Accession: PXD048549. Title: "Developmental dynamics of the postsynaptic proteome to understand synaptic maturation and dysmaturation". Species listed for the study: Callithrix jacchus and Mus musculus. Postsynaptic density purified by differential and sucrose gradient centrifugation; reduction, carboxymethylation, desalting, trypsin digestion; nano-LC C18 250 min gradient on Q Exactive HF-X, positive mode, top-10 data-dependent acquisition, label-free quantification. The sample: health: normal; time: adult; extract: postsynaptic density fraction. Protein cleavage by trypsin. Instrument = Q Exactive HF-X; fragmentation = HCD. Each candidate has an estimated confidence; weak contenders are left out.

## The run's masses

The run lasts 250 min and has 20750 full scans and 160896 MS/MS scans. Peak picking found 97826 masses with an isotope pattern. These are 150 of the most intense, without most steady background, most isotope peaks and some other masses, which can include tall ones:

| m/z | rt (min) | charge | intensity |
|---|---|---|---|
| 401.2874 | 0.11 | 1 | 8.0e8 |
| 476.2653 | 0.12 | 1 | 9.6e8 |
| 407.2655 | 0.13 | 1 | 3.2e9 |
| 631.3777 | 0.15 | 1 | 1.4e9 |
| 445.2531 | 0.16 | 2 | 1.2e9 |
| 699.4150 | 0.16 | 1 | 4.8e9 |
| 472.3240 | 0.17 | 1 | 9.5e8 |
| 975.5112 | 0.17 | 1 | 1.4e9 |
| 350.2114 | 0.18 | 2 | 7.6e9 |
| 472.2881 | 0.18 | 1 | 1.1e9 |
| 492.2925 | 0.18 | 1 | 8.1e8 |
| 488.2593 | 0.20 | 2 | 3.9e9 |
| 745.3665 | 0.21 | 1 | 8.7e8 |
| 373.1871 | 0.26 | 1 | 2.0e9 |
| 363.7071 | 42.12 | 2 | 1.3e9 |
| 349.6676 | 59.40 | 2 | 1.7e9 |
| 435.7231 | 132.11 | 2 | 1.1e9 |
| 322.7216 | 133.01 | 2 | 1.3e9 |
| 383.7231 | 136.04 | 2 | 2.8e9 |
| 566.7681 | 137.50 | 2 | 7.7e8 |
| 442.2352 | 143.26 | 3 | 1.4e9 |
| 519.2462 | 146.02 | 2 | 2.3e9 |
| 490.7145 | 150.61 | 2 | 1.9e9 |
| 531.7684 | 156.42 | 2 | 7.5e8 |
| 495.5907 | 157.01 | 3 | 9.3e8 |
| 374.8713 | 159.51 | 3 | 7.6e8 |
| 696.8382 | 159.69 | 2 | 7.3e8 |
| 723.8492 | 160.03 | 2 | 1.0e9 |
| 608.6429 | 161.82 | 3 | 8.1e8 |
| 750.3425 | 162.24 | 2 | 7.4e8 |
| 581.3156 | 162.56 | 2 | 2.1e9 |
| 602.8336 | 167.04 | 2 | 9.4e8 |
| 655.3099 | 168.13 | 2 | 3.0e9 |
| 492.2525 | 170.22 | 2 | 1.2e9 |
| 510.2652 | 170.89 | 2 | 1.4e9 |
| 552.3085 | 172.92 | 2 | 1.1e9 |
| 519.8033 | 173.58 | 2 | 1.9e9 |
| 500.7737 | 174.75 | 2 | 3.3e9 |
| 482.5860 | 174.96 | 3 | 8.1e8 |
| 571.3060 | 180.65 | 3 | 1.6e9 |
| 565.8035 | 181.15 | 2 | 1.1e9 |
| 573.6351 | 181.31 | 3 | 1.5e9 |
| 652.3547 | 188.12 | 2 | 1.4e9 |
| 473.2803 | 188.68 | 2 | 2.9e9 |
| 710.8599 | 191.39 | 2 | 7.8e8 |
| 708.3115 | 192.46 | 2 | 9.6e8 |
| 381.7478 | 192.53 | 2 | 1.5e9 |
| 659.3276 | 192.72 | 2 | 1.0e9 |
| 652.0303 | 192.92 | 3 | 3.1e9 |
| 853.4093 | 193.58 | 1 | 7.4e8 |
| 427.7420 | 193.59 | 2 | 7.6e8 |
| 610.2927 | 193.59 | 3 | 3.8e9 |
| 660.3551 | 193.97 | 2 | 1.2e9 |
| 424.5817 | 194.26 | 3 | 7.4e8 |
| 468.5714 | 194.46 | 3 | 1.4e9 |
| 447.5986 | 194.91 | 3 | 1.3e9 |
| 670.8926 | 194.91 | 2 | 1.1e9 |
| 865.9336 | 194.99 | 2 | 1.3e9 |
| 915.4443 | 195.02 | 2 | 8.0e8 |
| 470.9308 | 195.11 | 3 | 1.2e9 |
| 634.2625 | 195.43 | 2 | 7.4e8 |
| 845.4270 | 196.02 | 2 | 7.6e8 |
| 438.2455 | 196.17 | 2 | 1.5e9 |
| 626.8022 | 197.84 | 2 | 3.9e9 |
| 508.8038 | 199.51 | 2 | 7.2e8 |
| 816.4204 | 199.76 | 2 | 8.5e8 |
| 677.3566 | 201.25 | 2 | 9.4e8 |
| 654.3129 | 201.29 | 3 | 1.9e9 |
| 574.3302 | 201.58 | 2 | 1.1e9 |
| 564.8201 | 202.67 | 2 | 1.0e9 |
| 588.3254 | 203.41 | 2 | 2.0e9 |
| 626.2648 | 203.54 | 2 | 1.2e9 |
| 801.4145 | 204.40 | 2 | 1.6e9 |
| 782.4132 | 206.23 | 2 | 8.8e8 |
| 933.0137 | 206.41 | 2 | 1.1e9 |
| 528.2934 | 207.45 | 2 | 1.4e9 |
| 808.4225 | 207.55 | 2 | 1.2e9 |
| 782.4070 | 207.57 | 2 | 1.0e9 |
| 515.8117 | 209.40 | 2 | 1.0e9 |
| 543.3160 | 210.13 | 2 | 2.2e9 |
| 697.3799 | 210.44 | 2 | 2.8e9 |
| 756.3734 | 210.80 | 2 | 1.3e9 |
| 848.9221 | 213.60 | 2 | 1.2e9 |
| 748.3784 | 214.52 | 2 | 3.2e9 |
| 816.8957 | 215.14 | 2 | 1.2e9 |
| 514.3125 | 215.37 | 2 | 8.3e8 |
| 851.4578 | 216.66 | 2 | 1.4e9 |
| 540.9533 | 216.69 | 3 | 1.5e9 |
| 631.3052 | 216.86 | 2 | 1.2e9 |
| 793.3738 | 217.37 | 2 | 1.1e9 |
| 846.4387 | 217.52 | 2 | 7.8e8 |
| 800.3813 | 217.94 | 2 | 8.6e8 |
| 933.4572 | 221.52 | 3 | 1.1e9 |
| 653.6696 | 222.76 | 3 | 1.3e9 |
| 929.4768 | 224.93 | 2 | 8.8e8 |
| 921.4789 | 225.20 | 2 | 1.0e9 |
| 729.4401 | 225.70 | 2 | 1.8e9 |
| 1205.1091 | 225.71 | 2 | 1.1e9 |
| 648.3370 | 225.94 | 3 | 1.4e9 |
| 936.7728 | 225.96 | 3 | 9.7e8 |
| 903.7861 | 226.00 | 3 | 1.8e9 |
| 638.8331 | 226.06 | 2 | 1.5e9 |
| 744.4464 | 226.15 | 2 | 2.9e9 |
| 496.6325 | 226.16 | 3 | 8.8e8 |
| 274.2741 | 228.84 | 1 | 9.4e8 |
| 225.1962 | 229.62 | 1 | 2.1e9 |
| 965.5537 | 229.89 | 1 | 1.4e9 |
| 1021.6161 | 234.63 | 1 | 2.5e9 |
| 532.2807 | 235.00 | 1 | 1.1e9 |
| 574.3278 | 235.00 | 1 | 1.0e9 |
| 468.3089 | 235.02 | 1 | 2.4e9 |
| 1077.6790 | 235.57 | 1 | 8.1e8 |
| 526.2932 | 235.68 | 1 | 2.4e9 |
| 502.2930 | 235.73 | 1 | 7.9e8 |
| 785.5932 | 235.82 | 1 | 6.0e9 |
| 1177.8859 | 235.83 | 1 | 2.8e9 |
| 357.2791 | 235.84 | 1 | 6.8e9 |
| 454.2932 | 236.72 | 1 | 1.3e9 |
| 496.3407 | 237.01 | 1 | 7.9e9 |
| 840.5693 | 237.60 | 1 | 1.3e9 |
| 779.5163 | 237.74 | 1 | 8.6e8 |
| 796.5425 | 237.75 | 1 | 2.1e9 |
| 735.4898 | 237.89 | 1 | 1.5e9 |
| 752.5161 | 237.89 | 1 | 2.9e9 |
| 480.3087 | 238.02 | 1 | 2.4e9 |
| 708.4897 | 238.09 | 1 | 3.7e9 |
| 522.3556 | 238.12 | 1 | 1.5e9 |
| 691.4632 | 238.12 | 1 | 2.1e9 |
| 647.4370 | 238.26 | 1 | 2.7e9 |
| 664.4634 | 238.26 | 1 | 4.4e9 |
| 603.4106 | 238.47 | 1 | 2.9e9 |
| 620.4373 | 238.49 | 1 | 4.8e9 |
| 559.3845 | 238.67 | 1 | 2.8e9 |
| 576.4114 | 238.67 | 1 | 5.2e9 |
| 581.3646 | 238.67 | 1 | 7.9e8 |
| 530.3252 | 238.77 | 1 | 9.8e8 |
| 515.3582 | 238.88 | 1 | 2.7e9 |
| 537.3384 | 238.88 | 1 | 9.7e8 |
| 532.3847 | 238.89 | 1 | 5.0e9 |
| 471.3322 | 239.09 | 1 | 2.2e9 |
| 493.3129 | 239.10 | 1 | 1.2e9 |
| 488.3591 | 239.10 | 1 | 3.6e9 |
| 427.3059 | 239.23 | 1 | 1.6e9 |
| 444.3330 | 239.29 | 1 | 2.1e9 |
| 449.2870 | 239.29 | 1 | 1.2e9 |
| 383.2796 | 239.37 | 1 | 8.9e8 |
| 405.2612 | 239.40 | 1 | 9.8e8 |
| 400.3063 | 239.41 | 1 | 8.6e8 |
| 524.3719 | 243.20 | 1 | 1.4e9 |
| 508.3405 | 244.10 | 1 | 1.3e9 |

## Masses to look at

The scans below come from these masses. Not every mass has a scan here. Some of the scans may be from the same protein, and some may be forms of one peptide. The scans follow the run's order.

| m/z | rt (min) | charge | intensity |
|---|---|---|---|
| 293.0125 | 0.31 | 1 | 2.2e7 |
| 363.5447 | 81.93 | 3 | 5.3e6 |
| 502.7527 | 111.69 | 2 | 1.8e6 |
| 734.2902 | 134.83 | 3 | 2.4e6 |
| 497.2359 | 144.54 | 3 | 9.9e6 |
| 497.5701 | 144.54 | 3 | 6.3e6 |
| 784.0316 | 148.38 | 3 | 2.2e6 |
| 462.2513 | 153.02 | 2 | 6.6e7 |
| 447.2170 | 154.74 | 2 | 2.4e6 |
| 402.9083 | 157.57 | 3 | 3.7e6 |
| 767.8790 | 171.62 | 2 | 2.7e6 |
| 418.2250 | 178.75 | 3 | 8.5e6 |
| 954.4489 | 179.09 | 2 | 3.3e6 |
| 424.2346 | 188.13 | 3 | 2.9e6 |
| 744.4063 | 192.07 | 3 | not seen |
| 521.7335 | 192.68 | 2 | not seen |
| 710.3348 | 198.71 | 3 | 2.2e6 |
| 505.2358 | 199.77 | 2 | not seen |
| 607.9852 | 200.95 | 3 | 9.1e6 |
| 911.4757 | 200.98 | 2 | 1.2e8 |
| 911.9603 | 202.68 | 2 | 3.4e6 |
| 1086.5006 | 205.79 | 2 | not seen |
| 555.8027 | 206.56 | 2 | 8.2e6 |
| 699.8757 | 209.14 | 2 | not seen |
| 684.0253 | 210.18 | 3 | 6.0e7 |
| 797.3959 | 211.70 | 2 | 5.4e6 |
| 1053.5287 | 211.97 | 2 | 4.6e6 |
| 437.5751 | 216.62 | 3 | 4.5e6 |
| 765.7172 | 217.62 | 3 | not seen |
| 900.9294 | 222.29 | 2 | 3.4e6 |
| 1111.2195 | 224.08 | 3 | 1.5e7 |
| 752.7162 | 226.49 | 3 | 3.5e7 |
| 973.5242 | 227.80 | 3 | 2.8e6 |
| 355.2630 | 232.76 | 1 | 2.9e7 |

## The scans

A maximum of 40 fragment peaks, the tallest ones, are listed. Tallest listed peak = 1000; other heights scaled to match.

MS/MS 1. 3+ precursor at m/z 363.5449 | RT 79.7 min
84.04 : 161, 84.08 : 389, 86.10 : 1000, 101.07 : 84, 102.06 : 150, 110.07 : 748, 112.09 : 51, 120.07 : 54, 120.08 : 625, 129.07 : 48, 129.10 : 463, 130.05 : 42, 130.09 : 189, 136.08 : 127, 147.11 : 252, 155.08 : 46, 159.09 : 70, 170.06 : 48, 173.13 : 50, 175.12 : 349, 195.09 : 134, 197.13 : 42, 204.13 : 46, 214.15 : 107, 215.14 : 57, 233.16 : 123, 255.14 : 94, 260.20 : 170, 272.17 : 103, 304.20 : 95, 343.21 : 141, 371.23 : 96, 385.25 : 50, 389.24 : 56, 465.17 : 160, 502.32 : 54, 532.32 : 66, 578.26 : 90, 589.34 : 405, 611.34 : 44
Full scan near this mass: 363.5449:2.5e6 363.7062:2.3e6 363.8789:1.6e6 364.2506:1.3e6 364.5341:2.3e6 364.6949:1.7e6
Annotation: 147.11 -> y1; 260.20 -> y2; 389.24 -> y3; 371.23 -> b3; 129.10 -> y1-H2O; 130.09 -> y1-NH3; 102.06 -> a1; 215.14 -> a2; 84.04 -> imm(E-H2O); 84.08 -> imm(K-NH3); 86.10 -> imm(L/I)
What it could be:
1) EIKELSELK	0.98
Source protein: Leucine-rich repeat flightless-interacting protein 1 isoform 1 (LRRFIP1, U3E1J8)

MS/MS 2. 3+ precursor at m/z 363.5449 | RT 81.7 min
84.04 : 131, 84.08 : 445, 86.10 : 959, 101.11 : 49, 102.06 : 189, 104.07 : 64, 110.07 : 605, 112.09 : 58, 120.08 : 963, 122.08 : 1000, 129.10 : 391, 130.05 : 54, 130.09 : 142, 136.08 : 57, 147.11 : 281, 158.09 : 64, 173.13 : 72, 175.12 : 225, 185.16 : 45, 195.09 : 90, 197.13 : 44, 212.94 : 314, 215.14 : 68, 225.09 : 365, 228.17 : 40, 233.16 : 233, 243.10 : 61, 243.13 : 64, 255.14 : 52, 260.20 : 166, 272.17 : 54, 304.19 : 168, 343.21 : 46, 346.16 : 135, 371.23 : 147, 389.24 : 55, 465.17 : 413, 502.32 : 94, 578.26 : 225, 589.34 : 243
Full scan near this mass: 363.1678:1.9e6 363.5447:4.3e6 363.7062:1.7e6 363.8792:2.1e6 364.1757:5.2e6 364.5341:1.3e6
Same precursor as scan 1, but 2 min later. Recurring here: that scan's b3, y1, y2 and y3.
Annotation: 147.11 -> y1; 260.20 -> y2; 389.24 -> y3; 243.13 -> b2; 371.23 -> b3; 129.10 -> y1-H2O; 130.09 -> y1-NH3; 102.06 -> a1; 215.14 -> a2; 84.04 -> imm(E-H2O); 84.08 -> imm(K-NH3); 86.10 -> imm(L/I); 101.11 -> imm(K)
What it could be:
1) EIKELSELK	0.95
Source protein: Leucine-rich repeat flightless-interacting protein 1 isoform 1 (LRRFIP1, U3E1J8)

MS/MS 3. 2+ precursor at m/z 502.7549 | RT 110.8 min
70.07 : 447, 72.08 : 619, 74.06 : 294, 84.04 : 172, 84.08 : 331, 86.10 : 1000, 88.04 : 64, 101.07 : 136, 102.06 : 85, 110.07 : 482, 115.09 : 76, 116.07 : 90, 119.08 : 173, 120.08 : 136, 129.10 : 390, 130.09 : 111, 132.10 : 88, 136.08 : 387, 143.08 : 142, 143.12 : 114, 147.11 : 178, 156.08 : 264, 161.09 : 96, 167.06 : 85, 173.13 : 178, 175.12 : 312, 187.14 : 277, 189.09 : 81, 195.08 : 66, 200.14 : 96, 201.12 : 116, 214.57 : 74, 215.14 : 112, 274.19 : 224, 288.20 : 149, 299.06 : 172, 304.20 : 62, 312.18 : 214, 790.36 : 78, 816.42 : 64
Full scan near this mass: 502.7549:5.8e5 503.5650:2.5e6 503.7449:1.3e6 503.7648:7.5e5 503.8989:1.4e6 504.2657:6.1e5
Annotation: 175.12 -> y1; 288.20 -> y2; 816.42 -> y8; 189.09 -> b2; 161.09 -> a2; 74.06 -> imm(T); 86.10 -> imm(L/I); 88.04 -> imm(D)
What it could be:
1) STGDGALDIR	0.70
Source protein: Leucine-rich repeat flightless-interacting protein 1 isoform 1 (LRRFIP1, U3E1J8), if the peptide is right

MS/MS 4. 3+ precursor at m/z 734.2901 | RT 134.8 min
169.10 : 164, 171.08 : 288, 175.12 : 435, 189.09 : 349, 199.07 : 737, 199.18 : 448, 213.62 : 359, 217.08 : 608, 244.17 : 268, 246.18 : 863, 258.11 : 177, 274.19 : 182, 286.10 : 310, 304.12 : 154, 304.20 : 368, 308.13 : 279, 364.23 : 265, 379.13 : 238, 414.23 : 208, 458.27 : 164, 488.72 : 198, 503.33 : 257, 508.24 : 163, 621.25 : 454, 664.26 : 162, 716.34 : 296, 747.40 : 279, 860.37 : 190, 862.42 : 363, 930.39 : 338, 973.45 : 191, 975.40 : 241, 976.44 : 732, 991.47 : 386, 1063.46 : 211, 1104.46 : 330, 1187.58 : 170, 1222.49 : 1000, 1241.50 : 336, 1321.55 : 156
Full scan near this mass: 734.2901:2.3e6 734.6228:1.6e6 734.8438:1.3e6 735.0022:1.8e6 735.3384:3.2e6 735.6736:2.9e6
Annotation: none made
What it could be: no reliable match

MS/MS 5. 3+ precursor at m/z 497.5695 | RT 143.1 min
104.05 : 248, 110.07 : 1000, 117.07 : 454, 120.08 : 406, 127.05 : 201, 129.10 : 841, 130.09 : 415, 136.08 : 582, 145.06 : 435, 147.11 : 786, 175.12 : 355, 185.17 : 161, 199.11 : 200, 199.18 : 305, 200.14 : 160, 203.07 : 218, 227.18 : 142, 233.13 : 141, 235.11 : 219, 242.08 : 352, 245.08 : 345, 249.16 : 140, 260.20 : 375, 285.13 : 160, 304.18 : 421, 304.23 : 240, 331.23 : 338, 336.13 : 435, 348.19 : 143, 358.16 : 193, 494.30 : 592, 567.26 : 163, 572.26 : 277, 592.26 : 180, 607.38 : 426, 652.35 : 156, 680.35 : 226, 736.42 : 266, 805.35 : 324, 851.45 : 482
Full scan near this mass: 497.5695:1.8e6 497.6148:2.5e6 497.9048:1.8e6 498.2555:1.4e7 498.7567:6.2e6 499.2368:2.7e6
Annotation: 175.12 -> y1; 336.13 -> y2; 805.35 -> y6; 285.13 -> b2; 572.26 -> b5; 104.05 -> imm(M); 110.07 -> imm(H); 120.08 -> imm(F)
What it could be:
1) HFVGMLPEKDC[+58.0055]R with an M+1 precursor	0.80
Source protein: Destrin isoform a (DSTN, F7I5M6), if the peptide is right

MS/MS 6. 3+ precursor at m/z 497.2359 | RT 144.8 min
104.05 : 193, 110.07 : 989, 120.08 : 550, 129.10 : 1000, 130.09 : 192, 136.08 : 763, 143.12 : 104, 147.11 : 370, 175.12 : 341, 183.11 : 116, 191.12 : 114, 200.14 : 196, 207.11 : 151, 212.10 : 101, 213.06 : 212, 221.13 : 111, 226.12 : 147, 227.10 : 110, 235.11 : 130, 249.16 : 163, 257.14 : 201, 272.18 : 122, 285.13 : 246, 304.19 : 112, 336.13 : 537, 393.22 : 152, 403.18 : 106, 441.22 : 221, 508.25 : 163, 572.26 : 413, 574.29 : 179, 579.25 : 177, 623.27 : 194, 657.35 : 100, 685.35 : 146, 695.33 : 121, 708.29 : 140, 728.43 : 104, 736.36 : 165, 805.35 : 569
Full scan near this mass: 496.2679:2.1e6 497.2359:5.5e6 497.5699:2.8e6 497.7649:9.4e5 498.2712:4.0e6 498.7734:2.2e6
Annotation: 175.12 -> y1; 336.13 -> y2; 579.25 -> y4; 708.29 -> y5; 805.35 -> y6; 403.18 -> y6^2+; 285.13 -> b2; 441.22 -> b4; 572.26 -> b5; 685.35 -> b6; 257.14 -> a2; 657.35 -> a6; 227.10 -> int(PE); 104.05 -> imm(M); 110.07 -> imm(H); 120.08 -> imm(F)
What it could be:
1) HFVGMLPEKDC[+58.0055]R	0.99
Source protein: Destrin isoform a (DSTN, F7I5M6)

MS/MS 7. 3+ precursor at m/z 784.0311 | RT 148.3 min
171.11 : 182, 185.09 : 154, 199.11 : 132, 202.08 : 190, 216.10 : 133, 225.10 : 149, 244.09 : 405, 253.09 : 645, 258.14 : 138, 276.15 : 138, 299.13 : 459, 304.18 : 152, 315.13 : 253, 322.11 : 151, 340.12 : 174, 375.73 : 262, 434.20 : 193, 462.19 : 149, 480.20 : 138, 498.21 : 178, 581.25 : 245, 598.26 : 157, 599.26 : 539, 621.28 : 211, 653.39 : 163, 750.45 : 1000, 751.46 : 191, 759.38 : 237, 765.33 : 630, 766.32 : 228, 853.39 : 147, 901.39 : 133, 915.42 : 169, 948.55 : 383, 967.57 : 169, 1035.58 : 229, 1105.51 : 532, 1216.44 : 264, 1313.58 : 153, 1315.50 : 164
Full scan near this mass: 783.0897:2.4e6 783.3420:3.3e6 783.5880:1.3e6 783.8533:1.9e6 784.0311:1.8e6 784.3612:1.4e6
Annotation: 653.39 -> y6; 750.45 -> y7; 375.73 -> y7^2+; 948.55 -> y9; 1035.58 -> y10; 202.08 -> b2; 1216.44 -> b11; 1315.50 -> b12; 915.42 -> y17-NH3^2+; 322.11 -> int(DSH-H2O); 340.12 -> int(DSH)
What it could be:
1) SNSQSDSHDEEVSPTPPNPVVK	0.90
Source protein: Protein kinase cAMP-dependent type I regulatory subunit beta (PRKAR1B, F6QGT4)

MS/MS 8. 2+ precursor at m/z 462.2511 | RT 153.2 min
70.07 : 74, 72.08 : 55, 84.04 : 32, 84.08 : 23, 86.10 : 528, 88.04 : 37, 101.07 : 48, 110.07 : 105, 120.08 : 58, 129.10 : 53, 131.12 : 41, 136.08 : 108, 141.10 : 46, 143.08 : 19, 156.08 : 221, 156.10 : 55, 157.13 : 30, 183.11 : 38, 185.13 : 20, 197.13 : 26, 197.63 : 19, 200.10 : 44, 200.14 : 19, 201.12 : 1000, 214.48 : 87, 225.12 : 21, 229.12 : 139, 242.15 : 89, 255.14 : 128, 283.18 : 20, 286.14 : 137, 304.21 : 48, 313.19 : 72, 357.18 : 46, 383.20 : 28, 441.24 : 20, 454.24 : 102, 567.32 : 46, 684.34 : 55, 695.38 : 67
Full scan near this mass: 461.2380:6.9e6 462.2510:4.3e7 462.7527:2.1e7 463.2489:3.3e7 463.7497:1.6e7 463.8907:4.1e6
Annotation: 156.08 -> y1; 255.14 -> y2; 383.20 -> y3; 454.24 -> y4; 567.32 -> y5; 695.38 -> y7; 229.12 -> b2; 286.14 -> b3; 357.18 -> b4; 88.04 -> a1; 201.12 -> a2; 157.13 -> int(AI-CO); 185.13 -> int(AI); 200.10 -> int(AQ); 242.15 -> int(IGA); 313.19 -> int(IAQ); 72.08 -> imm(V); 84.04 -> imm(Q-NH3); 86.10 -> imm(L/I); 101.07 -> imm(Q); 110.07 -> imm(H)
What it could be:
1) DIGAIAQVH	0.80
2) DLGALAQVH	0.15
Source protein: Dihydropyrimidinase-related protein 2 (DPYSL2, U3F2W7)

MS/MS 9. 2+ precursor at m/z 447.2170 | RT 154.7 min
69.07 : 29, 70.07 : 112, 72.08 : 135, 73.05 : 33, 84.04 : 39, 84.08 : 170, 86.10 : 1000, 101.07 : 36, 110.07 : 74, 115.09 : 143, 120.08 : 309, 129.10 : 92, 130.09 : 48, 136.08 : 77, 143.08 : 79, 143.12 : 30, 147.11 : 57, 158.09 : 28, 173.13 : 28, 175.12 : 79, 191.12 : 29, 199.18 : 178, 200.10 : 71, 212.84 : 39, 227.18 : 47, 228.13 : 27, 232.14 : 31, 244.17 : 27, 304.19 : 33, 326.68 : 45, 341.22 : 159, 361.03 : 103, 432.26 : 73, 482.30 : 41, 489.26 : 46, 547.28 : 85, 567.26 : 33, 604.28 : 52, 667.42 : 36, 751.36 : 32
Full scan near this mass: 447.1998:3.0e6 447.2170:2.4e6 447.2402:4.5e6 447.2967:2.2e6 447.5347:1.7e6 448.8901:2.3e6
Annotation: 175.12 -> y1; 489.26 -> y3; 604.28 -> y4; 143.08 -> b2; 158.09 -> y1-NH3; 115.09 -> a2; 84.04 -> imm(Q-NH3); 101.07 -> imm(Q); 120.08 -> imm(F)
What it could be:
1) AAFDQWR	0.55
Source protein: Dihydropyrimidinase-related protein 2 (DPYSL2, U3F2W7), if the peptide is right

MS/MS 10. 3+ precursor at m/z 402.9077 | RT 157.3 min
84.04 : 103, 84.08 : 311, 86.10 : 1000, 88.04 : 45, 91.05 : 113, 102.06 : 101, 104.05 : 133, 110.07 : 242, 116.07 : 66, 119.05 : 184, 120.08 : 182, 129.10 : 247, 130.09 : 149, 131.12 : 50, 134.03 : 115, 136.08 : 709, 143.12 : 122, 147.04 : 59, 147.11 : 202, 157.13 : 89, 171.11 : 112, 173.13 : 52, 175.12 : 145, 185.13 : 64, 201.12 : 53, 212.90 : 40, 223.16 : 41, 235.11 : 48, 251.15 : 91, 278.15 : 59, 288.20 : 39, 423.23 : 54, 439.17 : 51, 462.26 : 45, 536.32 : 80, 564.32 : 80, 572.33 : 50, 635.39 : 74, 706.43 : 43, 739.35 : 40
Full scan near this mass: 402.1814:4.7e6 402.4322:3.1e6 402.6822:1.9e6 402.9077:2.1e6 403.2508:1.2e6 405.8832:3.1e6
Annotation: 175.12 -> y1; 288.20 -> y2; 572.33 -> y4; 185.13 -> b2; 635.39 -> b6; 278.15 -> y4-NH3^2+; 157.13 -> a2; 86.10 -> imm(L/I); 110.07 -> imm(H); 120.08 -> imm(F)
What it could be:
1) LAVLTHHFIR	0.99
Source protein: GPI inositol-deacylase (PGAP1, U3CFJ6)

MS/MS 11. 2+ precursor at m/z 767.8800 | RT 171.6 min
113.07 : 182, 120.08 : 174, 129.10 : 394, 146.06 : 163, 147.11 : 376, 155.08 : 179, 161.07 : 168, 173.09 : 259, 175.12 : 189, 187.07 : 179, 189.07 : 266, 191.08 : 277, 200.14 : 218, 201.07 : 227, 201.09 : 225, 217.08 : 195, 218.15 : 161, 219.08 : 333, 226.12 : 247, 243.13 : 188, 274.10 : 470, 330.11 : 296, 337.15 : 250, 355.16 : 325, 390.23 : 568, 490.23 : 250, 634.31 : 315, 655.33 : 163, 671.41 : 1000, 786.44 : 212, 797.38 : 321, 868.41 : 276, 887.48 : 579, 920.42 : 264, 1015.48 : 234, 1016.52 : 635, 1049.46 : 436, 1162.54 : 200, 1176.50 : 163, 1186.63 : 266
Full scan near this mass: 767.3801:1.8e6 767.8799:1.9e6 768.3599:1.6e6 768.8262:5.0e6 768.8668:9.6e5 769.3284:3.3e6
Annotation: 147.11 -> y1; 218.15 -> y2; 390.23 -> y4; 671.41 -> y7; 786.44 -> y8; 887.48 -> y9; 1016.52 -> y10; 1186.63 -> y12; 219.08 -> b2; 129.10 -> y1-H2O; 200.14 -> y2-H2O; 201.07 -> b2-H2O; 330.11 -> b3-H2O; 191.08 -> a2; 155.08 -> int(TA-H2O); 173.09 -> int(TA); 187.07 -> int(EG); 217.08 -> int(SE); 243.13 -> int(LE); 274.10 -> int(SEG)
What it could be:
1) MSEGLETDPAITAAK with an M+1 precursor	0.99
Source protein: Ras-related protein Rab-3 (RAB3C, U3CWY4)

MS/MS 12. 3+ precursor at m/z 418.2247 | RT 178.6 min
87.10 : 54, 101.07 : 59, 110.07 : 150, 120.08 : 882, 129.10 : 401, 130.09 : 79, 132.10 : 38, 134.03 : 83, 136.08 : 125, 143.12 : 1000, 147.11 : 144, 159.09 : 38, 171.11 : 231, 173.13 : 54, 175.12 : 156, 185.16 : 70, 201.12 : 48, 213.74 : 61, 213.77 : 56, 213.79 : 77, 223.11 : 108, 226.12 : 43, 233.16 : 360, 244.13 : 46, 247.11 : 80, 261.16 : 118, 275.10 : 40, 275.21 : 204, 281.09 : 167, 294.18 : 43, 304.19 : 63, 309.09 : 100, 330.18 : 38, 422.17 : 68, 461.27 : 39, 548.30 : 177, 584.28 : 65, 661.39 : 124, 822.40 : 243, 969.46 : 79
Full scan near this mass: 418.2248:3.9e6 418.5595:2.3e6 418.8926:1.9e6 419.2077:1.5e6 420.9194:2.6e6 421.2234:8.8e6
Annotation: 147.11 -> y1; 275.21 -> y2; 461.27 -> y4; 548.30 -> y5; 661.39 -> y6; 822.40 -> y7; 969.46 -> y8; 171.11 -> b2; 129.10 -> y1-H2O; 130.09 -> y1-NH3; 143.12 -> a2; 173.13 -> int(LS-CO); 201.12 -> int(LS); 233.16 -> int(IF-CO); 244.13 -> int(DK); 261.16 -> int(IF); 281.09 -> int(FC[+58.0055]-CO); 309.09 -> int(FC[+58.0055]); 422.17 -> int(IFC[+58.0055]); 120.08 -> imm(F)
What it could be:
1) AVIFC[+58.0055]LSADKK	0.99
Source protein: Destrin isoform a (DSTN, F7I5M6)

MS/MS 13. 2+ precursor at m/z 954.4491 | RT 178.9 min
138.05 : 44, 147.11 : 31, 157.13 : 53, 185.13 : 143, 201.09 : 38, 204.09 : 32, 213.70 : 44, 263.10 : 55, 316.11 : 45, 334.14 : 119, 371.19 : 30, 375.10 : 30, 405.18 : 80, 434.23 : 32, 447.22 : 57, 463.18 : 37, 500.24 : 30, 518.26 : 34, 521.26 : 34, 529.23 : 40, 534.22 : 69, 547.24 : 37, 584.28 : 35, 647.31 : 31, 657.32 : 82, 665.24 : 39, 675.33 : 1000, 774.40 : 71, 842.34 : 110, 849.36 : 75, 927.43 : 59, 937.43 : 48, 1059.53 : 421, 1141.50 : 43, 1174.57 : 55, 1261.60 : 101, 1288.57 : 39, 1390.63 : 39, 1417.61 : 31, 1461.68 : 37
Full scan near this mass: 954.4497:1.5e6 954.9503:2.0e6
Annotation: 147.11 -> y1; 434.23 -> y4; 521.26 -> y5; 675.33 -> y7; 774.40 -> y8; 1059.53 -> y11; 1174.57 -> y12; 1261.60 -> y13; 1390.63 -> y14; 1461.68 -> y15; 185.13 -> b2; 447.22 -> b4; 518.26 -> b5; 647.31 -> b6; 849.36 -> b8; 657.32 -> y7-H2O; 157.13 -> a2; 201.09 -> int(AE); 263.10 -> int(FD); 316.11 -> int(DAE); 334.14 -> int(AFD); 405.18 -> int(AFDA); 463.18 -> int(FDAE); 529.23 -> int(PGSGTE)
What it could be:
1) IAFDAESDPSTVPGSGTEK	0.99
Source protein: Engulfment and cell motility 2 (ELMO2, F7IJQ9)

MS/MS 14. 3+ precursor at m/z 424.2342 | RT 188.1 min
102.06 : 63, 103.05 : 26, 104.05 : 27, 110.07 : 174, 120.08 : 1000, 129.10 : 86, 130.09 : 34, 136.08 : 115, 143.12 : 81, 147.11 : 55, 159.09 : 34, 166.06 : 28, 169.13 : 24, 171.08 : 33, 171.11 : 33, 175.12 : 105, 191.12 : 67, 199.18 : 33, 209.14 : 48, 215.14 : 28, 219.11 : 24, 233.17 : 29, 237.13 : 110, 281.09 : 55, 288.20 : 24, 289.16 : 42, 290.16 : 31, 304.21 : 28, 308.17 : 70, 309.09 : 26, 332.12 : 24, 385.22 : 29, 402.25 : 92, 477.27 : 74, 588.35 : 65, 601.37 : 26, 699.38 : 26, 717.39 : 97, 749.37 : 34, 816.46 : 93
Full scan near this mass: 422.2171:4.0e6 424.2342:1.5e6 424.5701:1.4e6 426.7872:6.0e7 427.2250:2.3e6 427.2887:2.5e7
Annotation: 175.12 -> y1; 289.16 -> y2; 402.25 -> y3; 588.35 -> y5; 717.39 -> y6; 816.46 -> y7; 219.11 -> b2; 385.22 -> y3-NH3; 699.38 -> y6-H2O; 191.12 -> a2; 143.12 -> int(AV-CO); 171.11 -> int(AV); 209.14 -> int(VH-CO); 237.13 -> int(VH); 308.17 -> int(AVH); 102.06 -> imm(E); 110.07 -> imm(H); 120.08 -> imm(F)
What it could be:
1) FAVHVESVLNR	0.99
Source protein: Phosphorylase b kinase regulatory subunit (PHKA2, A0A2R8MV00)

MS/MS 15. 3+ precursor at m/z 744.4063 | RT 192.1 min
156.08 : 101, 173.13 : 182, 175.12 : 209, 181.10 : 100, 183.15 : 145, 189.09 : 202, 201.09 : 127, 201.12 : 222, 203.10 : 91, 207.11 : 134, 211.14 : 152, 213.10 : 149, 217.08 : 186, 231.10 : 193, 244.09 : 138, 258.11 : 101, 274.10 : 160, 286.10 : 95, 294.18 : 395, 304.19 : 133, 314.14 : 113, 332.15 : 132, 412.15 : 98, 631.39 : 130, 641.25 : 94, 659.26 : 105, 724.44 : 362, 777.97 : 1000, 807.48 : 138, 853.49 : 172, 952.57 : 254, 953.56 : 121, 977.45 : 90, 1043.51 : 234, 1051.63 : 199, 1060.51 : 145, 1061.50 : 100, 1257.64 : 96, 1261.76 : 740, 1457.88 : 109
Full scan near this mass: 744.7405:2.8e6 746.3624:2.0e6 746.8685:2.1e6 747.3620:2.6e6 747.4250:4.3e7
Annotation: 724.44 -> y7; 853.49 -> y8; 1051.63 -> y10; 1261.76 -> y12; 631.39 -> y12^2+; 1457.88 -> y14; 777.97 -> y15^2+; 201.12 -> y2-NH3; 244.09 -> b3-H2O; 659.26 -> b8-H2O; 183.15 -> int(PI-CO); 201.09 -> int(EA); 211.14 -> int(PI); 258.11 -> int(GEA); 274.10 -> int(SGE); 294.18 -> int(PPV)
What it could be:
1) SSSGEAGTPPVPIVVEPVRPGAK	0.85

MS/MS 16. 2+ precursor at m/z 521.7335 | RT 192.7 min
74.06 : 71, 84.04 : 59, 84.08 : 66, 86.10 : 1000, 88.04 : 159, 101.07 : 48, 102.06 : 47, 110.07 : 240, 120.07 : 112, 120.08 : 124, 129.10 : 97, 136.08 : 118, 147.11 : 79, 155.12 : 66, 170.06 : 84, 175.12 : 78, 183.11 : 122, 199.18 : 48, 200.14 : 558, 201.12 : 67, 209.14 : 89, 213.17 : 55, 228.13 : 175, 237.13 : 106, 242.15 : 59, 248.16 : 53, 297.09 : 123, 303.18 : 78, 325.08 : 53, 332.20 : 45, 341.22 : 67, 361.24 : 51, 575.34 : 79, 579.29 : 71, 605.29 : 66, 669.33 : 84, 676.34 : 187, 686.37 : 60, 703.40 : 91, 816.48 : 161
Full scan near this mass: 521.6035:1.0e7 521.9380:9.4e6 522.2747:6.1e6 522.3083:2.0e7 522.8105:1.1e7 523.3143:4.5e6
Annotation: 147.11 -> y1; 605.29 -> y5; 325.08 -> b2; 129.10 -> y1-H2O; 297.09 -> a2; 84.08 -> imm(K-NH3); 86.10 -> imm(L/I); 136.08 -> imm(Y)
What it could be:
1) C[+58.0055]YLPSLC[+58.0055]K	0.90
Source protein: Phosphorylase b kinase regulatory subunit (PHKA2, A0A2R8MV00)
Probably mixed in: NLLQVDLTK, charge 2, m/z 522.31; its peaks: 228.13 -> b2; 248.16 -> y2; 341.22 -> b3; 361.24 -> y3; 575.34 -> y5; 703.40 -> y6; 816.48 -> y7

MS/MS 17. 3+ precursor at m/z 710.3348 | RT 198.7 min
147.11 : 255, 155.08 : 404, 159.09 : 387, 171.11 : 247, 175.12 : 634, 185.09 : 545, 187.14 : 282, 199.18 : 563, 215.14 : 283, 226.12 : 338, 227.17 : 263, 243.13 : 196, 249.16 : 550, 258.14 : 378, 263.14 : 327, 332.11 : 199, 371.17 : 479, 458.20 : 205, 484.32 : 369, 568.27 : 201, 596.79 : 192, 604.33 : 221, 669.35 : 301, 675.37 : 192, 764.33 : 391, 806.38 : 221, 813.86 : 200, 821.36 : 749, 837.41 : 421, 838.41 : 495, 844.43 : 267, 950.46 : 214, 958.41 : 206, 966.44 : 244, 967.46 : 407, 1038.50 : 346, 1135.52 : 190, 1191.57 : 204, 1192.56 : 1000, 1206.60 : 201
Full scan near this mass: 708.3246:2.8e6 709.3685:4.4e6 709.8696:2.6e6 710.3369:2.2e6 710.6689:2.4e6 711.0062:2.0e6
Annotation: 175.12 -> y1; 171.11 -> b2
What it could be:
1) GLGGRGC[+58.0055]GGGEVHFGPSRGSAR	0.15
2) SEDAVLEN[+0.9840]GTDVHVMDLQR	0.15

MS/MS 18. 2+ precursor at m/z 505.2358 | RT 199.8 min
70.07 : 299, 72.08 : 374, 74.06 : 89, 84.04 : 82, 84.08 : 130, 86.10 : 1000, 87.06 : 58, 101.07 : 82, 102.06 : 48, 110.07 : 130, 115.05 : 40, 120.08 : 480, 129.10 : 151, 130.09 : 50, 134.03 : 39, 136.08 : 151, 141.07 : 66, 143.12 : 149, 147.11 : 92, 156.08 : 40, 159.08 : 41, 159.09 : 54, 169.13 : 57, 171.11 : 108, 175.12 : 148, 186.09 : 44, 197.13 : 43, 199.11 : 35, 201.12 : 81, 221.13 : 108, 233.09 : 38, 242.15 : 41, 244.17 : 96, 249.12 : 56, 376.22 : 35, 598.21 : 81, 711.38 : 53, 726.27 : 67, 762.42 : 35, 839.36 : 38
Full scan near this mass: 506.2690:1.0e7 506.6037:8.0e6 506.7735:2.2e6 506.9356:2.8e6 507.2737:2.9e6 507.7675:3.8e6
Annotation: 175.12 -> y1; 598.21 -> y4; 726.27 -> y5; 839.36 -> y6; 171.11 -> b2; 143.12 -> a2; 84.04 -> imm(Q-NH3); 86.10 -> imm(L/I); 101.07 -> imm(Q)
What it could be:
1) GLLQC[+58.0055]MMR	0.98
Source protein: Phosphorylase b kinase regulatory subunit (PHKA2, A0A2R8MV00)

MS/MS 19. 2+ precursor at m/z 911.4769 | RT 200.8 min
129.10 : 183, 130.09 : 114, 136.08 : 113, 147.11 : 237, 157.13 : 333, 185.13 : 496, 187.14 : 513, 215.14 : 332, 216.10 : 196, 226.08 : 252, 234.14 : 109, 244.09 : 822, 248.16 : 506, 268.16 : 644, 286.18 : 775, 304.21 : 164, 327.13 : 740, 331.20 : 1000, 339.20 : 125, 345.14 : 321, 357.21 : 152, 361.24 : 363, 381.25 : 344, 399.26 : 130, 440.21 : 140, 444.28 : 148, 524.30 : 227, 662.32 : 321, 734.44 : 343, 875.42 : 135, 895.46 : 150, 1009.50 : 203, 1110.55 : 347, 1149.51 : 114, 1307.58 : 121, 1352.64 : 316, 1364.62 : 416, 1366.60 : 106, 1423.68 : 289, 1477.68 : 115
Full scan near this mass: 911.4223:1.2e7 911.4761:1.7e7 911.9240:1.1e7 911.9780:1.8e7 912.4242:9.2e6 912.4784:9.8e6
Annotation: 147.11 -> y1; 248.16 -> y2; 361.24 -> y3; 524.30 -> y4; 734.44 -> y6; 895.46 -> y7; 1009.50 -> y8; 1110.55 -> y9; 1352.64 -> y11; 1423.68 -> y12; 185.13 -> b2; 286.18 -> b3; 399.26 -> b4; 129.10 -> y1-H2O; 130.09 -> y1-NH3; 268.16 -> b3-H2O; 381.25 -> b4-H2O; 157.13 -> a2; 187.14 -> int(IT-CO); 215.14 -> int(IT); 216.10 -> int(TN); 136.08 -> imm(Y)
What it could be:
1) AITIANQTNC[+58.0055]PLYITK	0.99
Source protein: Dihydropyrimidinase-related protein 2 (DPYSL2, U3F2W7)
Probably mixed in: NETLGGTC[+58.0055]LNVGC[+58.0055]IPSK, charge 2, m/z 911.42; its peaks: 234.14 -> y2; 244.09 -> b2; 331.20 -> y3; 345.14 -> b3; 444.28 -> y4; 662.32 -> y6; 1364.62 -> y13

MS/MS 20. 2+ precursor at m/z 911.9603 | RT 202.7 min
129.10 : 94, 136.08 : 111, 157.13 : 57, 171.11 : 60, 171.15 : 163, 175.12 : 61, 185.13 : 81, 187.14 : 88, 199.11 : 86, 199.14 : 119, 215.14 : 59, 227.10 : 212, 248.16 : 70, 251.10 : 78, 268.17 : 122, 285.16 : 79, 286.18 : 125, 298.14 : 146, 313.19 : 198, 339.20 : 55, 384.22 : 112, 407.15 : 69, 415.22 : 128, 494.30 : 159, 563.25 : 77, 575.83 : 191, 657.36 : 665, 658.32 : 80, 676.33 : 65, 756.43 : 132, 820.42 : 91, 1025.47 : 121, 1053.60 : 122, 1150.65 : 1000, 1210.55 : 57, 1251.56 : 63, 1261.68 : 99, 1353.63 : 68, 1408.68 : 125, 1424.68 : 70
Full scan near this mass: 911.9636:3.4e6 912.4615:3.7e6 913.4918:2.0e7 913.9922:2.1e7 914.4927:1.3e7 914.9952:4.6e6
Annotation: 248.16 -> y2; 1353.63 -> y11; 1424.68 -> y12; 185.13 -> b2; 286.18 -> b3; 129.10 -> y1-H2O; 268.17 -> b3-H2O; 157.13 -> a2; 136.08 -> imm(Y)
What it could be:
1) AITIAN[+0.9840]QTNC[+58.0055]PLYITK	0.45
2) AITIANQTN[+0.9840]C[+58.0055]PLYITK	0.25
Source protein: Dihydropyrimidinase-related protein 2 (DPYSL2, U3F2W7), if the peptide is right

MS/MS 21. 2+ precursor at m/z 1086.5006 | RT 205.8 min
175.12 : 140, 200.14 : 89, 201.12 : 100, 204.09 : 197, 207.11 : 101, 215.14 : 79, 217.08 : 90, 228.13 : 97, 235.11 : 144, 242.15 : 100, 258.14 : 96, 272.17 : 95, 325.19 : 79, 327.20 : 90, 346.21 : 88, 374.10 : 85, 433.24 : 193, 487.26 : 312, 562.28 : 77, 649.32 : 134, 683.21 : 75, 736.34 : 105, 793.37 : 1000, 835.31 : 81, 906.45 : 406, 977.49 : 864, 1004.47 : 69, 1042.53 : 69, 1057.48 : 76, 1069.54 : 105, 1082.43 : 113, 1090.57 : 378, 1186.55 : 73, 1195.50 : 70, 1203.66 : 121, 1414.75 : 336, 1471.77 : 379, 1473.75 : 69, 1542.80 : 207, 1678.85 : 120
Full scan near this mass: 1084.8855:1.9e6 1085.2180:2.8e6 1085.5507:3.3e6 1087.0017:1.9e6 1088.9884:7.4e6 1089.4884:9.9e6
Annotation: 346.21 -> y3; 433.24 -> y4; 562.28 -> y5; 649.32 -> y6; 736.34 -> y7; 793.37 -> y8; 906.45 -> y9; 977.49 -> y10; 1090.57 -> y11; 1203.66 -> y12; 1414.75 -> y14; 1471.77 -> y15; 1542.80 -> y16; 235.11 -> b2; 1082.43 -> b10; 1195.50 -> b11; 258.14 -> y2-NH3; 683.21 -> b6-H2O; 207.11 -> a2; 200.14 -> int(NL-CO); 217.08 -> int(SE); 228.13 -> int(NL); 242.15 -> int(AIG); 325.19 -> int(PNL)
What it could be:
1) SFC[+58.0055]SM[+15.9949]AGPNLIAIGSSESAQK	0.99
Source protein: Dimethylarginine dimethylaminohydrolase 1 (DDAH1, F7B3R1)

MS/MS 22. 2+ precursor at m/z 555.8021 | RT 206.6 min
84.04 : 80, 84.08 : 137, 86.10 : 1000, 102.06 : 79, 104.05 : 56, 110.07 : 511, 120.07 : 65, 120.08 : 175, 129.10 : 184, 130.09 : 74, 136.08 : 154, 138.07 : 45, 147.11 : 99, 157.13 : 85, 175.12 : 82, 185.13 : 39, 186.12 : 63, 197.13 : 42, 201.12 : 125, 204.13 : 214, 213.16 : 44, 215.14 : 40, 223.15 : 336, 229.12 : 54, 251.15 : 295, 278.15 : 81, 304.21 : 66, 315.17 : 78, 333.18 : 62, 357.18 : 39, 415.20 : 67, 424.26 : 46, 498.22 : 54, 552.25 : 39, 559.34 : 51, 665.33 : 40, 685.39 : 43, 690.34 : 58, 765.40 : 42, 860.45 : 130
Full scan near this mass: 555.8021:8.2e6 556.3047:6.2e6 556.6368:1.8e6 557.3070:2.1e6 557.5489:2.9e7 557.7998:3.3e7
Annotation: 147.11 -> y1; 204.13 -> y2; 333.18 -> y3; 559.34 -> y5; 860.45 -> y7; 251.15 -> b2; 552.25 -> b4; 665.33 -> b5; 129.10 -> y1-H2O; 130.09 -> y1-NH3; 186.12 -> y2-H2O; 315.17 -> y3-H2O; 223.15 -> a2; 201.12 -> int(DL-CO); 229.12 -> int(DL); 415.20 -> int(LWD); 84.04 -> imm(E-H2O); 84.08 -> imm(K-NH3); 86.10 -> imm(L/I); 102.06 -> imm(E); 110.07 -> imm(H)
What it could be:
1) HLWDLLEGK	0.99
Source protein: Caprin-1 isoform 1 (CAPRIN1, U3DCM5)

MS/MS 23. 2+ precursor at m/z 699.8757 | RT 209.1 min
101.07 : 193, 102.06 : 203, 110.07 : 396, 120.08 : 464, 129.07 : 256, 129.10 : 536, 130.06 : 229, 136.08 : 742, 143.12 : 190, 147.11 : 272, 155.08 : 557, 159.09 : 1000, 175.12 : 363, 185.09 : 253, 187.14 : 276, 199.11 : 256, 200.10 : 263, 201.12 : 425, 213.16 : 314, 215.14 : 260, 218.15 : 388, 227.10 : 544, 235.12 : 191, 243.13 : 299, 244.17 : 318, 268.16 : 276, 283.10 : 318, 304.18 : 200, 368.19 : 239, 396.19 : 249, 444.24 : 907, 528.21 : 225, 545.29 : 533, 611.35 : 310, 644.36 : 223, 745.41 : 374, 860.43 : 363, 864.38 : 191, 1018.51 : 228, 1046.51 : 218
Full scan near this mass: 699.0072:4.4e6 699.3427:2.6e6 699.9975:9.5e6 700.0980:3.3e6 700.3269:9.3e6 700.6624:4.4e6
Annotation: 147.11 -> y1; 611.35 -> y7; 1018.51 -> y10; 155.08 -> b2; 268.16 -> b3; 129.10 -> y1-H2O; 120.08 -> imm(F)
What it could be:
1) GPILC[+58.0055]FVGPPGVGK	0.90
Source protein: Lon protease homolog 2, peroxisomal (Lonp2, Q9DBN5, Mus musculus)

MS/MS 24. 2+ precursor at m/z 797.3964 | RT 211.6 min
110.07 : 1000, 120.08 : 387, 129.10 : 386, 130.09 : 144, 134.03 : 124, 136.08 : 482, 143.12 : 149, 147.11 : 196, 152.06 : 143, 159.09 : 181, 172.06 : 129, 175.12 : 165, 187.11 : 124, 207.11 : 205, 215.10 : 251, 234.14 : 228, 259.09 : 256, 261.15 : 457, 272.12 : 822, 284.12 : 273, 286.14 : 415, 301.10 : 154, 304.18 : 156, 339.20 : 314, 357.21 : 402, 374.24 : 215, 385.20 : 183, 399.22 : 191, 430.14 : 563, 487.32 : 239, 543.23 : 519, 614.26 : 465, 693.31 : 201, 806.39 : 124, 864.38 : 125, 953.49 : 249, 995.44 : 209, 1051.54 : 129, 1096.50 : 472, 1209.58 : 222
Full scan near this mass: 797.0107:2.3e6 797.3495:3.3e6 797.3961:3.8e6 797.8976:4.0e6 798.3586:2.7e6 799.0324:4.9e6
Annotation: 147.11 -> y1; 261.15 -> y2; 374.24 -> y3; 487.32 -> y4; 995.44 -> y8; 1096.50 -> y9; 1209.58 -> y10; 215.10 -> b2; 272.12 -> b3; 385.20 -> b4; 129.10 -> y1-H2O; 130.09 -> y1-NH3; 357.21 -> y3-NH3; 187.11 -> a2; 286.14 -> int(DGL); 399.22 -> int(DGLL)
What it could be:
1) VDGLLTC[+58.0055]C[+58.0055]SVLINK	0.99
Source protein: Dimethylarginine dimethylaminohydrolase 1 (DDAH1, F7B3R1)

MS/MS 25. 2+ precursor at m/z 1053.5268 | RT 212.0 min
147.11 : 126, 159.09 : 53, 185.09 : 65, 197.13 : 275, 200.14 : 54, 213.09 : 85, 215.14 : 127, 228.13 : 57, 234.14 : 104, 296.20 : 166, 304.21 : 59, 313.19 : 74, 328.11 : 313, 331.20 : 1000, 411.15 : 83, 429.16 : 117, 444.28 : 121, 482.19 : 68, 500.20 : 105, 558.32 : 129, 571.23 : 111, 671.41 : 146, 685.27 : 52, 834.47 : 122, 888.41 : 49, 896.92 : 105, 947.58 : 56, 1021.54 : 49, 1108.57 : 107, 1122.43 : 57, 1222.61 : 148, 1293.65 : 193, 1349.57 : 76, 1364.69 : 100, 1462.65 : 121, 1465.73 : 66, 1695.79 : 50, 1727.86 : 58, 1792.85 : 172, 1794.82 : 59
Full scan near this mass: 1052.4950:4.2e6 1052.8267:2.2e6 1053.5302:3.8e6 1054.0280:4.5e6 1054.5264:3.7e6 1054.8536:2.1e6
Annotation: 147.11 -> y1; 234.14 -> y2; 331.20 -> y3; 444.28 -> y4; 558.32 -> y5; 671.41 -> y6; 834.47 -> y7; 1108.57 -> y9; 1222.61 -> y10; 1293.65 -> y11; 1364.69 -> y12; 1465.73 -> y13; 1695.79 -> y15; 1792.85 -> y16; 896.92 -> y16^2+; 215.14 -> b2; 313.19 -> y3-H2O; 888.41 -> y16-NH3^2+; 197.13 -> b2-H2O; 296.20 -> b3-H2O; 185.09 -> int(PS); 200.14 -> int(LN-CO); 213.09 -> int(PD); 228.13 -> int(LN); 328.11 -> int(PDD); 429.16 -> int(PDDT); 500.20 -> int(PDDTA); 571.23 -> int(PDDTAA)
What it could be:
1) LTVPDDTAANC[+58.0055]LYLNIPSK	0.99
Source protein: Dimethylarginine dimethylaminohydrolase 1 (DDAH1, F7B3R1)

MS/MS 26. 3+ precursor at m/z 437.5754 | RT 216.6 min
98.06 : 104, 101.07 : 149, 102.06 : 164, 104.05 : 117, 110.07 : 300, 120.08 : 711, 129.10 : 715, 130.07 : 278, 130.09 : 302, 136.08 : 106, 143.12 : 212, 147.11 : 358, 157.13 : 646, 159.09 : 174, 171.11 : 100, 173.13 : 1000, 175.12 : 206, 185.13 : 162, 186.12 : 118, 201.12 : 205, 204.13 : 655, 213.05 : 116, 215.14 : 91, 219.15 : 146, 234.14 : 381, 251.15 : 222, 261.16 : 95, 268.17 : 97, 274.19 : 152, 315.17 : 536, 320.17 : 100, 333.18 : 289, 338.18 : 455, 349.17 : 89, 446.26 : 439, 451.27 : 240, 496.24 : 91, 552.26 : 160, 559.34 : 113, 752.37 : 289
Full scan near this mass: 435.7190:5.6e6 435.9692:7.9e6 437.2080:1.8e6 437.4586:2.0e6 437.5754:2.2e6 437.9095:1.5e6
Against scan 22, the neutral mass is about 200.11 Da heavier. The peaks in common include that scan's y1, y2, y3 and y5. Moved by the same mass: scan 22's b2 to 451.27 (b4 here), b4 to 752.37 (b6 here).
Annotation: 147.11 -> y1; 204.13 -> y2; 333.18 -> y3; 446.26 -> y4; 559.34 -> y5; 201.12 -> b2; 338.18 -> b3; 451.27 -> b4; 752.37 -> b6; 129.10 -> y1-H2O; 130.09 -> y1-NH3; 186.12 -> y2-H2O; 315.17 -> y3-H2O; 320.17 -> b3-H2O; 173.13 -> a2; 251.15 -> int(IH); 552.26 -> int(HLWD); 102.06 -> imm(E); 110.07 -> imm(H); 159.09 -> imm(W)
What it could be:
1) SIHLWDLLEGK	0.99
Source protein: Caprin-1 isoform 1 (CAPRIN1, U3DCM5)

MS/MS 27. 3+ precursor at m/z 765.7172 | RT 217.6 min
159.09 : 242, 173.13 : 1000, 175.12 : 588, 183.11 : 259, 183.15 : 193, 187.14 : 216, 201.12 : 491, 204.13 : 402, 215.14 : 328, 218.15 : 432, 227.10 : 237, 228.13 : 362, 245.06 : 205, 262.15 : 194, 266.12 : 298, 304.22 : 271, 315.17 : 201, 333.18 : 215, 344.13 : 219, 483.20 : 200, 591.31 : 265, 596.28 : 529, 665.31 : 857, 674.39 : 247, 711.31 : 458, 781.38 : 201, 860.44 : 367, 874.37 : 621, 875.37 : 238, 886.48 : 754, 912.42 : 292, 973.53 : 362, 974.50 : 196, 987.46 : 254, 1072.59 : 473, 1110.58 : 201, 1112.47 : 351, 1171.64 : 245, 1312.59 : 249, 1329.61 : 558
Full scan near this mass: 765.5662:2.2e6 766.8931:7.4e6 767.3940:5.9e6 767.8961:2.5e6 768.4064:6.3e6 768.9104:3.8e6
Relative to scan 22, the neutral mass is about 1184.54 Da heavier. Recurring here: scan 22's y2, y3 and y7.
Annotation: 204.13 -> y2; 333.18 -> y3; 860.44 -> y7; 973.53 -> y8; 1110.58 -> y9; 228.13 -> b2; 315.17 -> y3-H2O; 159.09 -> imm(W)
What it could be:
1) LNEQYEHASIHLWDLLEGK	0.90
Source protein: Caprin-1 isoform 1 (CAPRIN1, U3DCM5)

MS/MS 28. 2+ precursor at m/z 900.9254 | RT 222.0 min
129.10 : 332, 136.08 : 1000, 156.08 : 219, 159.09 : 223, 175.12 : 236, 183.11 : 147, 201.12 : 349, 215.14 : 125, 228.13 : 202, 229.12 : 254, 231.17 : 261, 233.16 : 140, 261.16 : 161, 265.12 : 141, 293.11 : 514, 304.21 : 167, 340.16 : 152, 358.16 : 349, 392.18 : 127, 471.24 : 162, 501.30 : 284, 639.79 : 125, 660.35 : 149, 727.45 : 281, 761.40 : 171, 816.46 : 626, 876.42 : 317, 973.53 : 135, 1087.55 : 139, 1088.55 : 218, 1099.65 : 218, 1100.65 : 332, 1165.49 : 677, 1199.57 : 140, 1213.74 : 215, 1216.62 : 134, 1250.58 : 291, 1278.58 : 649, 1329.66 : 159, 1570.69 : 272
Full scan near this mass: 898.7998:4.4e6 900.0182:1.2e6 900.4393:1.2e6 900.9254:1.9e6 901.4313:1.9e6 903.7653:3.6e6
Annotation: 231.17 -> y2; 660.35 -> b5; 876.42 -> b7; 1165.49 -> b9; 1278.58 -> b10; 639.79 -> b10^2+; 1570.69 -> b12; 1250.58 -> a10; 392.18 -> int(YEV); 136.08 -> imm(Y)
What it could be:
1) DRFQLTDC[+58.0055]QIYEVL	0.90
Source protein: Dihydropyrimidinase-related protein 2 (DPYSL2, U3F2W7)

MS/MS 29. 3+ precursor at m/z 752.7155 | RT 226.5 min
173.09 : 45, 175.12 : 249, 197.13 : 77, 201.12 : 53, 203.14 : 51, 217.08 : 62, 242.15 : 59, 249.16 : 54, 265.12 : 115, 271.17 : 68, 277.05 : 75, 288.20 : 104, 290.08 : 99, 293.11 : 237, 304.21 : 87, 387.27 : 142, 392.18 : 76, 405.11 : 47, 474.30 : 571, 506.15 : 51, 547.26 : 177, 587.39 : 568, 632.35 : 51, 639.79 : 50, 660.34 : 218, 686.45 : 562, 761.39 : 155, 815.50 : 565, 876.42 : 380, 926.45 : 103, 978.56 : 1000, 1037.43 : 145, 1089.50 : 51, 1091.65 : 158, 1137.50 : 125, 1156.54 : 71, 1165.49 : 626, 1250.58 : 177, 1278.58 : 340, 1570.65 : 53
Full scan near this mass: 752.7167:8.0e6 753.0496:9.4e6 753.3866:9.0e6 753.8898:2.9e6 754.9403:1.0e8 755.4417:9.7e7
Relative to scan 28, this peptide measures about 455.29 Da heavier. The peaks in common include scan 28's b5, b7, b9, b10 and b10^2+. Moved by the same mass: scan 28's y2 to 686.45 (y6 here).
Annotation: 175.12 -> y1; 288.20 -> y2; 387.27 -> y3; 474.30 -> y4; 587.39 -> y5; 686.45 -> y6; 815.50 -> y7; 978.56 -> y8; 1091.65 -> y9; 547.26 -> b4; 660.34 -> b5; 761.39 -> b6; 876.42 -> b7; 1037.43 -> b8; 1165.49 -> b9; 1278.58 -> b10; 639.79 -> b10^2+; 271.17 -> y2-NH3; 632.35 -> a5; 1137.50 -> a9; 1250.58 -> a10; 201.12 -> int(LS); 217.08 -> int(TD); 242.15 -> int(QL); 265.12 -> int(YE-CO); 277.05 -> int(DC[+58.0055]); 290.08 -> int(C[+58.0055]Q); 293.11 -> int(YE); 392.18 -> int(YEV); 405.11 -> int(DC[+58.0055]Q); 506.15 -> int(TDC[+58.0055]Q)
What it could be:
1) DRFQLTDC[+58.0055]QIYEVLSVIR	0.99
Source protein: Dihydropyrimidinase-related protein 2 (DPYSL2, U3F2W7)

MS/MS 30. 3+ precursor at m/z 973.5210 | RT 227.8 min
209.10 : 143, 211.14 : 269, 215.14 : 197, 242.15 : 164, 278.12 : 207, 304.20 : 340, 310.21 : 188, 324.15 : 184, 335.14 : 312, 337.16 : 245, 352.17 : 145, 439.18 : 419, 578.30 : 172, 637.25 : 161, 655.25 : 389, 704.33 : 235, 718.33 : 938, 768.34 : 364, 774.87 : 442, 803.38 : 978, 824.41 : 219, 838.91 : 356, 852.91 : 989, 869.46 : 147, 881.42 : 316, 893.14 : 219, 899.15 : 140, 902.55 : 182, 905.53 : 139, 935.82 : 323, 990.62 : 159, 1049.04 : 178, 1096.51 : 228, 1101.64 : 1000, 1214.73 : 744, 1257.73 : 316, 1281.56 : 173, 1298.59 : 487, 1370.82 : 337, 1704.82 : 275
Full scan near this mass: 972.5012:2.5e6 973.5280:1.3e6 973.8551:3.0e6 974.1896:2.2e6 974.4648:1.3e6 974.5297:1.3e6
Annotation: 1370.82 -> y12; 215.14 -> b2
What it could be:
1) LTVPDDTAANC[+58.0055]LYLNIPSKGHVLLHR	0.50
Source protein: Dimethylarginine dimethylaminohydrolase 1 (DDAH1, F7B3R1), if the peptide is right

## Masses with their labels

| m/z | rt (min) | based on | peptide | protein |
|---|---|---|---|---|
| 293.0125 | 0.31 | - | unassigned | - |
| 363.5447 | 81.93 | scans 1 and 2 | EIKELSELK | LRRFIP1 |
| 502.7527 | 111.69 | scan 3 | STGDGALDIR (uncertain) | LRRFIP1, if the peptide is right |
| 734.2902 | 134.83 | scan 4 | unassigned | - |
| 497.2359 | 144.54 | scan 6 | HFVGMLPEKDC[+58.0055]R | DSTN |
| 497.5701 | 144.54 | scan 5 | HFVGMLPEKDC[+58.0055]R with an M+1 precursor (uncertain) | DSTN, if the peptide is right |
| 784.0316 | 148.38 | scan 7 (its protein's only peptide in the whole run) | SNSQSDSHDEEVSPTPPNPVVK | PRKAR1B (rests on one peptide) |
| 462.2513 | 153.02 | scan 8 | DIGAIAQVH (I or L uncertain) | DPYSL2 |
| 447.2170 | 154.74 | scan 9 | AAFDQWR (uncertain) | DPYSL2, if the peptide is right |
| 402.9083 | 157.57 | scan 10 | LAVLTHHFIR | PGAP1 |
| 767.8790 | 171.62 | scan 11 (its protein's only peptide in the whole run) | MSEGLETDPAITAAK with an M+1 precursor | RAB3C (rests on one peptide) |
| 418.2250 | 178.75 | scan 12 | AVIFC[+58.0055]LSADKK | DSTN |
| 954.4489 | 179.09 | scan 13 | IAFDAESDPSTVPGSGTEK | ELMO2 |
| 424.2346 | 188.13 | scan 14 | FAVHVESVLNR | PHKA2 |
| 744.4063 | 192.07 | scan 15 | SSSGEAGTPPVPIVVEPVRPGAK | - |
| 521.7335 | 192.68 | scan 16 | C[+58.0055]YLPSLC[+58.0055]K | PHKA2 |
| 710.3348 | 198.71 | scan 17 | GLGGRGC[+58.0055]GGGEVHFGPSRGSAR (only a guess) | - |
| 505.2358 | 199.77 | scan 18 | GLLQC[+58.0055]MMR | PHKA2 |
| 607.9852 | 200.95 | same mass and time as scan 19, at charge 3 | AITIANQTNC[+58.0055]PLYITK | DPYSL2 |
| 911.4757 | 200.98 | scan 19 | AITIANQTNC[+58.0055]PLYITK | DPYSL2 |
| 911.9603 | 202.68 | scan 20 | AITIAN[+0.9840]QTNC[+58.0055]PLYITK (only a guess) | DPYSL2, if the peptide is right |
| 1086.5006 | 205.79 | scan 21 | SFC[+58.0055]SM[+15.9949]AGPNLIAIGSSESAQK | DDAH1 |
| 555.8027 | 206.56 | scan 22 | HLWDLLEGK | CAPRIN1 |
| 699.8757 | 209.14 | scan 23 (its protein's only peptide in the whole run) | GPILC[+58.0055]FVGPPGVGK | Lonp2 (rests on one peptide) |
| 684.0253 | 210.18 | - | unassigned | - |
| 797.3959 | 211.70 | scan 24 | VDGLLTC[+58.0055]C[+58.0055]SVLINK | DDAH1 |
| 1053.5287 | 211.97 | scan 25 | LTVPDDTAANC[+58.0055]LYLNIPSK | DDAH1 |
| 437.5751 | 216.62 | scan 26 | SIHLWDLLEGK | CAPRIN1 |
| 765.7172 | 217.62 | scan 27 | LNEQYEHASIHLWDLLEGK | CAPRIN1 |
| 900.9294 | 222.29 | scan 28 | DRFQLTDC[+58.0055]QIYEVL | DPYSL2 |
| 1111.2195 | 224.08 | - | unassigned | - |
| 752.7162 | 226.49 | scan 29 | DRFQLTDC[+58.0055]QIYEVLSVIR | DPYSL2 |
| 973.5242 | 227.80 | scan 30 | LTVPDDTAANC[+58.0055]LYLNIPSKGHVLLHR (uncertain) | DDAH1, if the peptide is right |
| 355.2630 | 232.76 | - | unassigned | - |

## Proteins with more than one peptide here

- Scans 6 and 12: 2 peptides of Destrin isoform a (DSTN, F7I5M6). These scans cover residues 35-45 and 70-81 of its 165 residues. Scan 5 may belong here too.
- Scans 8, 19, 28 and 29: 4 peptides of Dihydropyrimidinase-related protein 2 (DPYSL2, U3F2W7). These scans cover residues 277-303 and 344-359 of its 677 residues. Scans 9 and 20 may belong here too.
- Scans 14, 16 and 18: 3 peptides of Phosphorylase b kinase regulatory subunit (PHKA2, A0A2R8MV00). These scans cover residues 87-94, 675-682 and 1171-1181 of its 1286 residues.
- Scans 21, 24 and 25: 3 peptides of Dimethylarginine dimethylaminohydrolase 1 (DDAH1, F7B3R1). These scans cover residues 176-196, 212-230 and 268-281 of its 285 residues. Scan 30 may belong here too.
- Scans 22, 26 and 27: 3 peptides of Caprin-1 isoform 1 (CAPRIN1, U3DCM5). These scans cover residues 203-221 of its 709 residues.